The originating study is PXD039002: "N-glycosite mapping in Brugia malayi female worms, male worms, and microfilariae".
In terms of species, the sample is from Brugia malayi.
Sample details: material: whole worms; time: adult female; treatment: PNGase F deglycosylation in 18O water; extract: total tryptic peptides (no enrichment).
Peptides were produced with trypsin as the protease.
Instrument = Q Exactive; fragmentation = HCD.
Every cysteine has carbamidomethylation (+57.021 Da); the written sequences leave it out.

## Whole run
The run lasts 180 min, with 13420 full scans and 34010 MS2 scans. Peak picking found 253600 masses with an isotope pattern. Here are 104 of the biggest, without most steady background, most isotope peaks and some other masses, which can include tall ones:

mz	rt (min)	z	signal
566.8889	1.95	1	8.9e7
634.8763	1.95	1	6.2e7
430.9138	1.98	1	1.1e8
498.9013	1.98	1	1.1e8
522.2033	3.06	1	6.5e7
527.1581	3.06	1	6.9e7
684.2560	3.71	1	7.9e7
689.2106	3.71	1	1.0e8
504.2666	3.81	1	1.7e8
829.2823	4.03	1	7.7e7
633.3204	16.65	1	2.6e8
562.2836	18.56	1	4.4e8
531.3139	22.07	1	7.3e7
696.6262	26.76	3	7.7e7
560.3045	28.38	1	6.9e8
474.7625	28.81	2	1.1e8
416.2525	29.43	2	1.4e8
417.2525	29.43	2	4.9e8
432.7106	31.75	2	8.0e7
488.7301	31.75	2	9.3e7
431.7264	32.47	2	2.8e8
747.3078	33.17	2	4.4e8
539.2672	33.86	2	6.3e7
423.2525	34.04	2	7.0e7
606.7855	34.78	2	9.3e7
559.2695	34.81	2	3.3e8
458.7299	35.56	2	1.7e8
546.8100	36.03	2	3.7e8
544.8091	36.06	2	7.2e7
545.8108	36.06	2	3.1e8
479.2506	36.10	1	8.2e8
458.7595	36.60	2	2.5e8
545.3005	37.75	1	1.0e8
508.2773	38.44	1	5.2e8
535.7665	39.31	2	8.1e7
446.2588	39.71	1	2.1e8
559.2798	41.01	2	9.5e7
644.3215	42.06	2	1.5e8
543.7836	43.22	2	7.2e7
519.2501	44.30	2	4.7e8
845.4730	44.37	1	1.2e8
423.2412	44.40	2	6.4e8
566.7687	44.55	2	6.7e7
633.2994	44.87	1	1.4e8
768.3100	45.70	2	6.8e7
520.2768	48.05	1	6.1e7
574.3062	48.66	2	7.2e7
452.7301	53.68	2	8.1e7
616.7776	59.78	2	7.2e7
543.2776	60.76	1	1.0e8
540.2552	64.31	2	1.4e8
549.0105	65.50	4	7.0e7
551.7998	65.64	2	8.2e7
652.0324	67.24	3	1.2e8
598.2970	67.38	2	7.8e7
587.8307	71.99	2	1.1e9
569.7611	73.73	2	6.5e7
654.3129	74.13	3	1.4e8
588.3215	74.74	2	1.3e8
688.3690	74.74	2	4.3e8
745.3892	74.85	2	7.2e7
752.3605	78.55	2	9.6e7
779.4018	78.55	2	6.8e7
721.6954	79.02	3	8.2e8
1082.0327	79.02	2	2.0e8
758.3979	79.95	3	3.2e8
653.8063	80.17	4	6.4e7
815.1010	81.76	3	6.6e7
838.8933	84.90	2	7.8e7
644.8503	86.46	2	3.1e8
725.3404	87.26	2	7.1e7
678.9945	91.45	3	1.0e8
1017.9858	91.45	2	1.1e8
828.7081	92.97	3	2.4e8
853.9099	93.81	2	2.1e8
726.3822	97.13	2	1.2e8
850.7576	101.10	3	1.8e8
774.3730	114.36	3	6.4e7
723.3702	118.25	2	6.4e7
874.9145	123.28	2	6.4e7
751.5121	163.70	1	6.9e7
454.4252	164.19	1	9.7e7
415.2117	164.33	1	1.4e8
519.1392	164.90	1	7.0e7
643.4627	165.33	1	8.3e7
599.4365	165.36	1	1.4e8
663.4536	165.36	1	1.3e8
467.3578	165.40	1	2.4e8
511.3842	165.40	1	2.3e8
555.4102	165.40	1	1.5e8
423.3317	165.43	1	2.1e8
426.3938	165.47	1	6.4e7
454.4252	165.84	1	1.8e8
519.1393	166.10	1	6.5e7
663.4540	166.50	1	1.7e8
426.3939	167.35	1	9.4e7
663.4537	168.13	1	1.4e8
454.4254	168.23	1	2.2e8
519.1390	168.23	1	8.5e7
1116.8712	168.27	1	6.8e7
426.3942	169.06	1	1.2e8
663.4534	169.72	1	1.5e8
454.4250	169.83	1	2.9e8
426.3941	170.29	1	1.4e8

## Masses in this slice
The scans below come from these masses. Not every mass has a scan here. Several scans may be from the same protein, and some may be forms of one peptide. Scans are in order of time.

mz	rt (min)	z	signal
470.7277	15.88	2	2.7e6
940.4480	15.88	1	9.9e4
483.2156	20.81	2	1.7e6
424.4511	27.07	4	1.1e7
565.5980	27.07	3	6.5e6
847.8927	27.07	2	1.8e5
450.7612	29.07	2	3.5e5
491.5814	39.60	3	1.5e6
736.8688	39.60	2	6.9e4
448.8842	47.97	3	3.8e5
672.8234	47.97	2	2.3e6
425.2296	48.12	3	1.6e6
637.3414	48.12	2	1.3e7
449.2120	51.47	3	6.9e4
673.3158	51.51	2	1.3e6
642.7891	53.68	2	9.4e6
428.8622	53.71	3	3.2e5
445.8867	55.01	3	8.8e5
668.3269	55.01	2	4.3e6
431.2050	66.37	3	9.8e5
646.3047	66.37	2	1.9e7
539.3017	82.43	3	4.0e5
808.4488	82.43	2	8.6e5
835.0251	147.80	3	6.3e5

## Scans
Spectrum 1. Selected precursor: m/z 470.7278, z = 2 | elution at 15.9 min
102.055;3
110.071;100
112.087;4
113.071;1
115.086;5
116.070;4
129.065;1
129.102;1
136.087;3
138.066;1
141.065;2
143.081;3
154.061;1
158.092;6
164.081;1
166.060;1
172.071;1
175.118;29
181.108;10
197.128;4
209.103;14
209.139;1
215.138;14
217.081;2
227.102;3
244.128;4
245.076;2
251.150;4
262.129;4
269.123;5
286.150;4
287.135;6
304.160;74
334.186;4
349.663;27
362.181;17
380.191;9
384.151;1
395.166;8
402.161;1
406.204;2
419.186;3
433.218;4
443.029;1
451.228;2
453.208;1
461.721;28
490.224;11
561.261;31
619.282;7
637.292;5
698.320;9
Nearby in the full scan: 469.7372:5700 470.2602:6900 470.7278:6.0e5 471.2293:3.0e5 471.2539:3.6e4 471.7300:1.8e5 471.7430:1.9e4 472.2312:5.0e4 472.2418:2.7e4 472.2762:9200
Assignments:
110.071	immonium H
304.160	y2
561.261	y5
175.118	y1
461.721	prec-H2O++
349.663	y6++
362.181	b3-H2O
215.138	a2
209.103	HA internal
490.224	y4
181.108	HA-CO internal
380.191	b3
698.320	y6
395.166	HAAD internal
619.282	b6-H2O
158.092	y1-NH3
287.135	y2-NH3
115.086	AA-CO internal
637.292	b6
286.150	y2-H2O
112.087	immonium R-NH3
251.150	LH internal
433.218	b4-H2O
102.055	a1
419.186	y3
143.081	AA internal
217.081	DE-CO internal
245.076	DE internal
451.228	b4
406.204	y7++
402.161	y3-NH3
Proposed sequence: ELHAADER
Conf.: 0.99

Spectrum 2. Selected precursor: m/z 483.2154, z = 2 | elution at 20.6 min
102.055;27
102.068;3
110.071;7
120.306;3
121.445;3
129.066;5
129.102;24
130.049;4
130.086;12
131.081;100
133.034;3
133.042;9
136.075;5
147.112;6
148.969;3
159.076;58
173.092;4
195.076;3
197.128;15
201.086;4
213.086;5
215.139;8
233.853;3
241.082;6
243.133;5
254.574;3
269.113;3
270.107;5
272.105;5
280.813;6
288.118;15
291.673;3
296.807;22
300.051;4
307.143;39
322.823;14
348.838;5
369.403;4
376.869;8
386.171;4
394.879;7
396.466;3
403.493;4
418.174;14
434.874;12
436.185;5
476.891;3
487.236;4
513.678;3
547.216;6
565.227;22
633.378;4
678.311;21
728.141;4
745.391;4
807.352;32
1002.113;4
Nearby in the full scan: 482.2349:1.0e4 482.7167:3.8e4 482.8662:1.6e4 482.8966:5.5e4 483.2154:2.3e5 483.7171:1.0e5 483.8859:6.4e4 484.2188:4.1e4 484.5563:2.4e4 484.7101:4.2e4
Assignments:
131.081	a2
159.076	b2
307.143	y2
807.352	y6
102.055	immonium E
129.102	y1-H2O
565.227	y4
678.311	y5
288.118	b3
418.174	y3-H2O
130.086	y1-NH3
133.042	immonium C(cam)
215.139	EL-CO internal
147.112	y1
547.216	y4-H2O
436.185	y3
270.107	b3-H2O
243.133	EL internal
201.086	AE internal
173.092	AE-CO internal
Proposed sequence: SAELEECK
Conf.: 0.99

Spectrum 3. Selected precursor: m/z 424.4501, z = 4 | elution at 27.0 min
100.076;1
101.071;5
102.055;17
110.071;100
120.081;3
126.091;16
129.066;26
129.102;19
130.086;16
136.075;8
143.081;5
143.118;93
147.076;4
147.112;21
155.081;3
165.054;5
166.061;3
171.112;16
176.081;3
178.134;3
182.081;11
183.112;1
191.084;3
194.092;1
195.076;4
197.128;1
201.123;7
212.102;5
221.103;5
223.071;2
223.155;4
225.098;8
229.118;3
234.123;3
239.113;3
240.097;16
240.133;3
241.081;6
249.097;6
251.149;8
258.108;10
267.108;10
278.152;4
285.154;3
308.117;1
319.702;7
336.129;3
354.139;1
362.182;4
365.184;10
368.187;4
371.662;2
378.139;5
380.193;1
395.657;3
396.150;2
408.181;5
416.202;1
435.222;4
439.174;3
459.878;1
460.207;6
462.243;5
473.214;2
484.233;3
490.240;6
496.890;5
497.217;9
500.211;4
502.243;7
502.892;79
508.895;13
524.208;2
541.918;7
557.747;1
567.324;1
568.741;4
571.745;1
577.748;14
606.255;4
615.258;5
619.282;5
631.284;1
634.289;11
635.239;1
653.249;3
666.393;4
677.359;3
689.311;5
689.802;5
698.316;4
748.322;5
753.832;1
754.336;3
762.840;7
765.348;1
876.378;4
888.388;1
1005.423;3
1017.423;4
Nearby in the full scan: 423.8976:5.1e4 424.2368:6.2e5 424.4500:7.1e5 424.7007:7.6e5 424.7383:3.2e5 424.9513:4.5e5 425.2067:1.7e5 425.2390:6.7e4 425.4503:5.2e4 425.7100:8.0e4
Assignments:
110.071	immonium H
143.118	a2
147.112	y1
129.102	y1-H2O
102.055	immonium E
130.086	y1-NH3
240.097	EQ-H2O internal
171.112	b2
577.748	y9++
508.895	y12+++
634.289	y10++
258.108	EQ internal
267.108	HE internal
365.184	y3
251.149	LH internal
225.098	HS internal
201.123	VE-CO internal
762.840	y12++
541.918	y13+++
502.243	y4
460.207	b8-NH3++
249.097	HE-H2O internal
689.802	y11-NH3++
689.311	y11-H2O++
378.139	HEE-H2O internal
101.071	immonium Q
362.182	LHE-H2O internal
1017.423	y8
500.211	y8-H2O++
698.316	y11++
223.155	LH-CO internal
278.152	y2
568.741	y9-H2O++
239.113	HE-CO internal
336.129	EHS-H2O internal
484.233	y4-H2O
229.118	VE internal
524.208	HEEQ internal
473.214	b12+++
371.662	y6-NH3++
396.150	HEE internal
631.284	y5
380.193	LHE internal
753.832	y12-H2O++
354.139	EHS internal
888.388	y7
Proposed sequence: AVEQLHEEQEHSMK
Conf.: 0.99

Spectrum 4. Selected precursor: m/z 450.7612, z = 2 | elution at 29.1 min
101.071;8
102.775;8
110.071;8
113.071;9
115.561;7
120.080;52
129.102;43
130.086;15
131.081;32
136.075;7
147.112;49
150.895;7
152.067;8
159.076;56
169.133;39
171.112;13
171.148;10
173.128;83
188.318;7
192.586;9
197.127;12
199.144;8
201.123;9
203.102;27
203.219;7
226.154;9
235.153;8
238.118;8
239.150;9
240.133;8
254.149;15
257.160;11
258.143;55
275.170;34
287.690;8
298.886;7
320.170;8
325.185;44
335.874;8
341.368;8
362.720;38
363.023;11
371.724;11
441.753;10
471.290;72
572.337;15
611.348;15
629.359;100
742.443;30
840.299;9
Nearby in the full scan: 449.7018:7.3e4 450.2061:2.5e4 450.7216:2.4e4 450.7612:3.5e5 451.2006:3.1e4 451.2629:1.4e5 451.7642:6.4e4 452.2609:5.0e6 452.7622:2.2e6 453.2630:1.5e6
Assignments:
629.359	y6
173.128	SL-CO internal
471.290	y4
159.076	b2
258.143	y2-NH3
147.112	y1
325.185	PVQ internal
129.102	y1-H2O
169.133	PV-CO internal
362.720	y7-H2O++
275.170	y2
131.081	a2
742.443	y7
611.348	y6-H2O
130.086	y1-NH3
254.149	b3-H2O
572.337	y5
171.112	LG internal
197.127	PV internal
371.724	y7++
257.160	y2-H2O
441.753	prec-H2O++
201.123	SL internal
101.071	immonium Q
Proposed sequence: ASLGTPVQK
Conf.: 0.99

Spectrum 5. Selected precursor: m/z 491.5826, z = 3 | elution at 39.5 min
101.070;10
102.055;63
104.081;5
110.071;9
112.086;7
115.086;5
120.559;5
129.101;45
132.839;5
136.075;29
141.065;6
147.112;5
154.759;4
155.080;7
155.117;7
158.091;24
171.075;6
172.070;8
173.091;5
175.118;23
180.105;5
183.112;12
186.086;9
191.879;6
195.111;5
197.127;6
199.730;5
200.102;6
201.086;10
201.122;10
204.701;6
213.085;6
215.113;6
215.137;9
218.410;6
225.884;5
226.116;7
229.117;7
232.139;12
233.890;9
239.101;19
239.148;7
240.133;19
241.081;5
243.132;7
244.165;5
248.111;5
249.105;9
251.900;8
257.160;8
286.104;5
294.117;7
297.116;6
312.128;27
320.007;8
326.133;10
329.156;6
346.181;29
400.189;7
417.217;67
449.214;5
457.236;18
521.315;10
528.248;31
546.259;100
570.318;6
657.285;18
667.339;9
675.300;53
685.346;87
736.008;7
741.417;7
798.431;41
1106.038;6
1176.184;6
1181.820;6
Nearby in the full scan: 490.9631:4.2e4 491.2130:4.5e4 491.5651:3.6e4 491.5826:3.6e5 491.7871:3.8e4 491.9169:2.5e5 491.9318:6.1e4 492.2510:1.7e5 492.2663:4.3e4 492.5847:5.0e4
Assignments:
546.259	y5
685.346	b6
417.217	y4
102.055	immonium E
675.300	y6
798.431	b7
528.248	y5-H2O
346.181	y3
158.091	y1-NH3
175.118	y1
240.133	b2-NH3
457.236	b4
657.285	y6-H2O
232.139	y2
101.070	immonium Q
201.122	ID-CO internal
201.086	AE internal
667.339	b6-H2O
215.137	EI-CO internal
186.086	AN internal
172.070	NG internal
257.160	b2
229.117	ID internal
112.086	immonium R-NH3
243.132	EI internal
400.189	y4-NH3
239.148	b2-H2O
329.156	y3-NH3
570.318	b5
200.102	QA internal
215.113	y2-NH3
173.091	AE-CO internal
Proposed sequence: KQAEIDLEEANGR
Conf.: 0.99

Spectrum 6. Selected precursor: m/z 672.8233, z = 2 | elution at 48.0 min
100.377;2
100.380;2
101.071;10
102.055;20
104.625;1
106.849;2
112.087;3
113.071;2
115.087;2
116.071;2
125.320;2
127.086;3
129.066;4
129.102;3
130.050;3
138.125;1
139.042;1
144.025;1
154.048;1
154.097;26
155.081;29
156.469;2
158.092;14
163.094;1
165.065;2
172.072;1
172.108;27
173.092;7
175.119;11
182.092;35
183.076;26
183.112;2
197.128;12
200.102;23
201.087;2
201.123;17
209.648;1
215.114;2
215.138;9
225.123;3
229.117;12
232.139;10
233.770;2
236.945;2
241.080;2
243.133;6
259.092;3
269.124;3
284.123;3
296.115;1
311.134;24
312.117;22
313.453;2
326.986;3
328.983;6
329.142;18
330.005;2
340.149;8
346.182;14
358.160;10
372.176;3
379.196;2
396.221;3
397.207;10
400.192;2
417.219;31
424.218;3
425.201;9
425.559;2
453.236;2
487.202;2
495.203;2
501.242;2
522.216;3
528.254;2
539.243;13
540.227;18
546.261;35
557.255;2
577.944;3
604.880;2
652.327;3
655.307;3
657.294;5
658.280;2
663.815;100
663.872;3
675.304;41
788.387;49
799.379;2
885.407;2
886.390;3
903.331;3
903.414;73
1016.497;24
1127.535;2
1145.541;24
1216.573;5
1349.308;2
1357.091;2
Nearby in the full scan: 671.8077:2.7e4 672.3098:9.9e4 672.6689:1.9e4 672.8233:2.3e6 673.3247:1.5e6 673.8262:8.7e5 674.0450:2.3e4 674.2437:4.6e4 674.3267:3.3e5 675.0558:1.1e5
Compared with scan 5, the neutral mass is about 128.09 Da lighter. Shared peaks include that scan's y1, y2, y3, y4, y5 and y6. Shifted by that mass: that scan's b4 to 329.142 (b3 here), b6 to 557.255 (b5 here).
Assignments:
663.815	prec-H2O++
903.414	y8
788.387	y7
675.304	y6
546.261	y5
182.092	b2-H2O
417.219	y4
172.108	a2
183.076	b2-NH3
1016.497	y9
1145.541	y10
311.134	b3-H2O
200.102	b2
312.117	b3-NH3
102.055	immonium E
329.142	b3
540.227	b5-NH3
201.123	ID-CO internal
346.182	y3
158.092	y1-NH3
539.243	b5-H2O
229.117	ID internal
175.119	y1
101.071	a1
358.160	EID internal
232.139	y2
425.201	b4-NH3
215.138	EI-CO internal
340.149	EID-H2O internal
173.092	AE-CO internal
243.133	EI internal
1216.573	y11
657.294	y6-H2O
424.218	b4-H2O
225.123	EI-H2O internal
372.176	LEE internal
259.092	EE internal
886.390	y8-NH3
652.327	b6-H2O
112.087	immonium R-NH3
241.080	EE-H2O internal
215.114	y2-NH3
400.192	y4-NH3
557.255	b5
1127.535	y10-H2O
658.280	y6-NH3
799.379	b7
201.087	AE internal
528.254	y5-H2O
885.407	y8-H2O
487.202	DLEE internal
172.072	NG internal
Proposed sequence: QAEIDLEEANGR
Conf.: 0.99

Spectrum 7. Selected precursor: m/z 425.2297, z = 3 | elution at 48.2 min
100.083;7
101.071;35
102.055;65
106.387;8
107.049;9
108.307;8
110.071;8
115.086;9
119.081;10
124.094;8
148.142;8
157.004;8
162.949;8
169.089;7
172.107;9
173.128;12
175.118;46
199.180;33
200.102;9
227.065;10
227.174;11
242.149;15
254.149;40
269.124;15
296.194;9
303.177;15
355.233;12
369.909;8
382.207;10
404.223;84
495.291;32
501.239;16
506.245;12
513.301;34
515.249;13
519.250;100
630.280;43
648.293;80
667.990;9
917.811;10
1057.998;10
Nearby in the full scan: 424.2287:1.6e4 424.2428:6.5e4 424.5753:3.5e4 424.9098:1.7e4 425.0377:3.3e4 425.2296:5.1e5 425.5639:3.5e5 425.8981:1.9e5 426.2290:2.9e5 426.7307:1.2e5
Assignments:
519.250	y4
404.223	y3
648.293	y5
102.055	immonium E
175.118	y1
630.280	y5-H2O
101.071	immonium Q
513.301	b5
199.180	a2
495.291	b5-H2O
501.239	y4-H2O
242.149	LQ internal
303.177	y2
515.249	y9-H2O++
355.233	b3
227.174	b2
172.107	QA-CO internal
200.102	QA internal
Proposed sequence: ILQASLEDTQR
Conf.: 0.99

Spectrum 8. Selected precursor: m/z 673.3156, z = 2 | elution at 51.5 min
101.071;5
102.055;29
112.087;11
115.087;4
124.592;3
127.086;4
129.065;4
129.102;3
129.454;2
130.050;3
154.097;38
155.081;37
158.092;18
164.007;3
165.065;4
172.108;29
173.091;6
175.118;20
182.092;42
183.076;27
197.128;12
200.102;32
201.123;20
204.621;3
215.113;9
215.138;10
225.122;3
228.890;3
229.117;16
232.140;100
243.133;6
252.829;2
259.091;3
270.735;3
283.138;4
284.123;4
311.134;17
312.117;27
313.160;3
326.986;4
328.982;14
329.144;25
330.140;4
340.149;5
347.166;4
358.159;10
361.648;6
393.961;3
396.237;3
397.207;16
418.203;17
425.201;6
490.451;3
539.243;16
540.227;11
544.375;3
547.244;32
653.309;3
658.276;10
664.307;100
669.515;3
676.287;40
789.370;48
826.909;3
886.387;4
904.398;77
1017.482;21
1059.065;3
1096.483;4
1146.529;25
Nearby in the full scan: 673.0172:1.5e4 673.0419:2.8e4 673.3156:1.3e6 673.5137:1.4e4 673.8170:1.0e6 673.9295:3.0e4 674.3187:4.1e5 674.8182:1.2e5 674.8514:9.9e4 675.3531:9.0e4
Compared with scan 6, the neutral mass is about 0.98 Da heavier. Shared peaks include scan 6's b2, b3, y1 and y2. Moved by the same mass: that scan's y3 to 347.166, y4 to 418.203, y5 to 547.244, y6 to 676.287, y7 to 789.370.
Assignments:
232.140	y2
664.307	prec-H2O++
904.398	y8
789.370	y7
182.092	b2-H2O
676.287	y6
547.244	y5
200.102	b2
102.055	immonium E
172.108	a2
312.117	b3-NH3
183.076	b2-NH3
1146.529	y10
329.144	b3
1017.482	y9
201.123	ID-CO internal
175.118	y1
158.092	y1-NH3
418.203	y4
311.134	b3-H2O
229.117	ID internal
539.243	b5-H2O
540.227	b5-NH3
112.087	immonium R-NH3
215.138	EI-CO internal
358.159	EID internal
658.276	y6-H2O
215.113	y2-NH3
243.133	EI internal
425.201	b4-NH3
101.071	a1
340.149	EID-H2O internal
330.140	y3-NH3
886.387	y8-H2O
1096.483	b10-H2O
347.166	y3
225.122	EI-H2O internal
259.091	EE internal
653.309	b6-NH3
Proposed sequence: QAEIDLEEAN(+0.98)GR
Conf.: 0.99

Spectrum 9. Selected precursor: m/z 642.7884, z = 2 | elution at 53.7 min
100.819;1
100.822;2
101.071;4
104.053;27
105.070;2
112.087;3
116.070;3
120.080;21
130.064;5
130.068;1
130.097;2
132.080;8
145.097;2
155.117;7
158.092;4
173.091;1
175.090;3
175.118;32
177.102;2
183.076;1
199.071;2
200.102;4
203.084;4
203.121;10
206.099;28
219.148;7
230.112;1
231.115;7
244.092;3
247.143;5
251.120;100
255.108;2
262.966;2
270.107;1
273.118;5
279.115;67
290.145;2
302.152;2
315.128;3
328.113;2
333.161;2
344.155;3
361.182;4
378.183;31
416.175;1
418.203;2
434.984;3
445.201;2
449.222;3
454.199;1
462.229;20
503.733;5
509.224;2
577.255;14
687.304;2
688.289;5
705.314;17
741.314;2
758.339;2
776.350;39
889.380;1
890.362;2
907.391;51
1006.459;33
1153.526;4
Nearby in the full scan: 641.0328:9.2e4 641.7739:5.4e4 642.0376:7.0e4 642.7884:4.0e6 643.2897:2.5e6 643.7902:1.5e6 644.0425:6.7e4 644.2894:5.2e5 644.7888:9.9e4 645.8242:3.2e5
Assignments:
251.120	a2
279.115	b2
907.391	y8
776.350	y7
1006.459	y9
175.118	y1
378.183	b3
104.053	immonium M
120.080	immonium F
462.229	y4
705.314	y6
577.255	y5
203.121	VM-CO internal
231.115	VM internal
219.148	FV-CO internal
688.289	y6-NH3
503.733	y9++
273.118	y2-NH3
247.143	FV internal
203.084	MA internal
158.092	y1-NH3
1153.526	y10
361.182	y3
200.102	AQ internal
101.071	immonium Q
315.128	AQD internal
175.090	MA-CO internal
344.155	y3-NH3
244.092	QD internal
112.087	immonium R-NH3
449.222	FVMA internal
290.145	y2
687.304	y6-H2O
145.097	TA-CO internal
445.201	y4-NH3
890.362	y8-NH3
302.152	VMA internal
509.224	b4
758.339	y7-H2O
173.091	TA internal
416.175	AQDT internal
889.380	y8-H2O
454.199	y8++
Proposed sequence: MFVMAQDTADR
Conf.: 0.99

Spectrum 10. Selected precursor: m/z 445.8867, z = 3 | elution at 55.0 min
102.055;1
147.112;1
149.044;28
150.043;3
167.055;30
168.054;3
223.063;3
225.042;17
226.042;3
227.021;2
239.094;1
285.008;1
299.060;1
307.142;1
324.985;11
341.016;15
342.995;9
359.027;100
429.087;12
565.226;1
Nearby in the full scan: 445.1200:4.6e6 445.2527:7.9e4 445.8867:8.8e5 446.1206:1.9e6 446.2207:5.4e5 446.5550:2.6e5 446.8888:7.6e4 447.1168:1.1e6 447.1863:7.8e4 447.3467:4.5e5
Against scan 2, the neutral mass is about 370.22 Da heavier. The peaks in common include scan 2's y1, y2 and y4.
Assignments:
102.055	immonium E
307.142	y2
565.226	y4
147.112	y1
Proposed sequence: VSALSAELEECK
Conf.: 0.90

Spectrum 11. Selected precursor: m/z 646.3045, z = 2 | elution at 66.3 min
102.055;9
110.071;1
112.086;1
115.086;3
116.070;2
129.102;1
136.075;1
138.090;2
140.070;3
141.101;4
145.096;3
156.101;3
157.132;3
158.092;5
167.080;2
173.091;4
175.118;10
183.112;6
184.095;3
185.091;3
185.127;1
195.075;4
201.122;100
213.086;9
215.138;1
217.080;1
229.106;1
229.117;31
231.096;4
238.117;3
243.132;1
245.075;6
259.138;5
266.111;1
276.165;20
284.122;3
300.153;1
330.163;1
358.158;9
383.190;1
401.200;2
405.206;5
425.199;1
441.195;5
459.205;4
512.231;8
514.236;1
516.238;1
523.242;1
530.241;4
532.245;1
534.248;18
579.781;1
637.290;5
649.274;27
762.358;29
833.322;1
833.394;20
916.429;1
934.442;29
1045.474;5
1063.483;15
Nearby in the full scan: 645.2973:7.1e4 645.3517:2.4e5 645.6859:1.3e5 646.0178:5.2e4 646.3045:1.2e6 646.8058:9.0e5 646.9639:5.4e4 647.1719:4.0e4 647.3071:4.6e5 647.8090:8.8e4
Assignments:
201.122	a2
229.117	b2
934.442	y8
762.358	y6
649.274	y5
833.394	y7
276.165	y2
534.248	y4
1063.483	y9
175.118	y1
102.055	immonium E
358.158	b3
213.086	ET-H2O internal
512.231	b5-H2O
245.075	DE internal
441.195	b4-H2O
405.206	y3
1045.474	y9-H2O
637.290	prec-H2O++
259.138	y2-NH3
158.092	y1-NH3
173.091	TA internal
459.205	b4
231.096	ET internal
530.241	b5
145.096	TA-CO internal
157.132	AL-CO internal
401.200	TALD internal
243.132	LE internal
516.238	y4-H2O
300.153	ALD internal
112.086	immonium R-NH3
217.080	DE-CO internal
579.781	y10-H2O++
330.163	a3
523.242	y9-H2O++
532.245	y9++
916.429	y8-H2O
215.138	LE-CO internal
185.127	AL internal
Proposed sequence: DLETALDEETR
Conf.: 0.99

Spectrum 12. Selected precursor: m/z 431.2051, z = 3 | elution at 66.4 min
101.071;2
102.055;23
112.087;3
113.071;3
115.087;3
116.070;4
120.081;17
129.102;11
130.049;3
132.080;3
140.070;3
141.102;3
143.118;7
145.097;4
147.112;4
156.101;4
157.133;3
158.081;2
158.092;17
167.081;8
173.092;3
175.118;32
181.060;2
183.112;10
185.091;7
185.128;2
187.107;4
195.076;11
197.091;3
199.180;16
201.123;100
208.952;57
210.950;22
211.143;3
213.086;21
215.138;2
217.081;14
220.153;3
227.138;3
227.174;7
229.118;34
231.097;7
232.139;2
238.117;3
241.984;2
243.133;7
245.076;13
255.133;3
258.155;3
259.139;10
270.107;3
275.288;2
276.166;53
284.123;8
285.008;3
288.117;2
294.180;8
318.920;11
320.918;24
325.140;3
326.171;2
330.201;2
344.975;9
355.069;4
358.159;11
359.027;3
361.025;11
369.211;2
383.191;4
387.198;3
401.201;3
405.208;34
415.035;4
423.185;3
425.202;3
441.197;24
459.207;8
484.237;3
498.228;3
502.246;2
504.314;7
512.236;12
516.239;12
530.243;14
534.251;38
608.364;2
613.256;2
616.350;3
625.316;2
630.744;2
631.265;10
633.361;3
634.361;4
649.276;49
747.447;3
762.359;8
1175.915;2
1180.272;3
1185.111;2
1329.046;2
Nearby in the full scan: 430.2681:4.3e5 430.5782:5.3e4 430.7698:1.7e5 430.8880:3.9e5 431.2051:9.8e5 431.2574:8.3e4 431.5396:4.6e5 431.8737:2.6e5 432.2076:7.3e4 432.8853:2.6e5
Same neutral mass as scan 11, at another charge and at about the same time. The peaks in common include that scan's b4, b5, y1, y2, y3, y4, y5 and y6.
Assignments:
201.123	a2
276.166	y2
649.276	y5
534.251	y4
229.118	b2
405.208	y3
175.118	y1
441.197	b4-H2O
102.055	immonium E
213.086	ET-H2O internal
158.092	y1-NH3
217.081	DE-CO internal
530.243	b5
245.076	DE internal
512.236	b5-H2O
516.239	y4-H2O
358.159	b3
259.139	y2-NH3
631.265	y5-H2O
459.207	b4
762.359	y6
231.097	ET internal
243.133	LE internal
145.097	TA-CO internal
325.140	y5++
258.155	y2-H2O
387.198	y3-H2O
112.087	immonium R-NH3
173.092	TA internal
401.201	TALD internal
157.133	AL-CO internal
425.202	prec-H2O+++
215.138	LE-CO internal
185.128	AL internal
502.246	a5
625.316	b6-H2O
Proposed sequence: DLETALDEETR
Conf.: 0.99

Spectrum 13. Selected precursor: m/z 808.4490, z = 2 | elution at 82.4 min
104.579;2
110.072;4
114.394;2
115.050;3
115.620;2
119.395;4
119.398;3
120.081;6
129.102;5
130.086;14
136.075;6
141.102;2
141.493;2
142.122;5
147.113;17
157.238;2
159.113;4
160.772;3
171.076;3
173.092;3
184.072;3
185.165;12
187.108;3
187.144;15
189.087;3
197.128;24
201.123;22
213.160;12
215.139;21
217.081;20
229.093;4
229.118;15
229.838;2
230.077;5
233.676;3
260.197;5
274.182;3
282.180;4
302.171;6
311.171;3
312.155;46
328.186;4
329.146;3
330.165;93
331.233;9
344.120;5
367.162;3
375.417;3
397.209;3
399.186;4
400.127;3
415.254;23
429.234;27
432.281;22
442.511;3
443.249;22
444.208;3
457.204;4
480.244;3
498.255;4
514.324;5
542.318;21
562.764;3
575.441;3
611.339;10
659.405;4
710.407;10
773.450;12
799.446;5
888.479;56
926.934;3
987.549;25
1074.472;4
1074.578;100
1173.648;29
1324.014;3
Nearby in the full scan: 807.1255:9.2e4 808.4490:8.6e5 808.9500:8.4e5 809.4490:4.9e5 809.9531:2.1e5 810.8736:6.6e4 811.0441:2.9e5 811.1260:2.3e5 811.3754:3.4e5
Assignments:
1074.578	y10
330.165	b3
888.479	y8
312.155	b3-H2O
1173.648	y11
429.234	TDLV internal
987.549	y9
197.128	b2-H2O
415.254	y4-NH3
432.281	y4
201.123	DL-CO internal
443.249	b4
542.318	b5
215.139	b2
217.081	TD internal
147.113	y1
187.144	a2
229.118	DL internal
130.086	y1-NH3
185.165	LV-CO internal
213.160	LV internal
773.450	y7
611.339	b6-H2O
710.407	b7-H2O
331.233	y3
302.171	a3
260.197	y2
344.120	N(+0.98)NN internal
129.102	y1-H2O
230.077	N(+0.98)N internal
799.446	prec-H2O++
514.324	a5
457.204	N(+0.98)NNL internal
159.113	VS-CO internal
229.093	NN internal
659.405	y6
328.186	DLV internal
189.087	TD-CO internal
187.108	VS internal
329.146	VN(+0.98)N internal
173.092	TA internal
Proposed sequence: ITDLVSVN(+0.98)NNLTAIK
Conf.: 0.95

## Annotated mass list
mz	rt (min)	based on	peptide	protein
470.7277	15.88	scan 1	ELHAADER	Paramyosin (Q01202)
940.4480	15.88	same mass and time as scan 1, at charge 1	ELHAADER	Paramyosin (Q01202)
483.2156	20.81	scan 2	SAELEECK	Paramyosin (Q01202)
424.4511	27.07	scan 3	AVEQLHEEQEHSMK	Paramyosin (Q01202)
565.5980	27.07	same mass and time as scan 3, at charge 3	AVEQLHEEQEHSMK	Paramyosin (Q01202)
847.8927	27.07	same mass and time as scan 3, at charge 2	AVEQLHEEQEHSMK	Paramyosin (Q01202)
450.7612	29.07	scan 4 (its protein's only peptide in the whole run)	ASLGTPVQK	F-box domain-containing protein (A0A4E9FSG1) (rests on one peptide)
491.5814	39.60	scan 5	KQAEIDLEEANGR	Paramyosin (Q01202)
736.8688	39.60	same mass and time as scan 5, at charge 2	KQAEIDLEEANGR	Paramyosin (Q01202)
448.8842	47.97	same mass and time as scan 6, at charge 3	QAEIDLEEANGR	Paramyosin (Q01202)
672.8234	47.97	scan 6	QAEIDLEEANGR	Paramyosin (Q01202)
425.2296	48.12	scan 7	ILQASLEDTQR	Paramyosin (Q01202)
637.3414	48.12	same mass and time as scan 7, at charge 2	ILQASLEDTQR	Paramyosin (Q01202)
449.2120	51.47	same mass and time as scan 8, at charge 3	QAEIDLEEAN(+0.98)GR	Paramyosin (Q01202)
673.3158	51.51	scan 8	QAEIDLEEAN(+0.98)GR	Paramyosin (Q01202)
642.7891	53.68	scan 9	MFVMAQDTADR	Paramyosin (Q01202)
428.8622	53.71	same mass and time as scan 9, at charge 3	MFVMAQDTADR	Paramyosin (Q01202)
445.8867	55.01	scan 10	VSALSAELEECK	Paramyosin (Q01202)
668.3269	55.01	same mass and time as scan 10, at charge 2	VSALSAELEECK	Paramyosin (Q01202)
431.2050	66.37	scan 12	DLETALDEETR	Paramyosin (Q01202)
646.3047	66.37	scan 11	DLETALDEETR	Paramyosin (Q01202)
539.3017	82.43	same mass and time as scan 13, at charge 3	ITDLVSVN(+0.98)NNLTAIK	Paramyosin (Q01202)
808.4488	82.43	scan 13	ITDLVSVN(+0.98)NNLTAIK	Paramyosin (Q01202)
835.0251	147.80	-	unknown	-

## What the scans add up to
- Scans 1, 2, 3, 5, 6, 7, 8, 9, 10, 11, 12 and 13: 10 peptides of Paramyosin (Q01202). These scans cover residues 585-595, 611-622, 633-660, 680-687, 698-711, 753-763 and 792-802 of its 880 residues.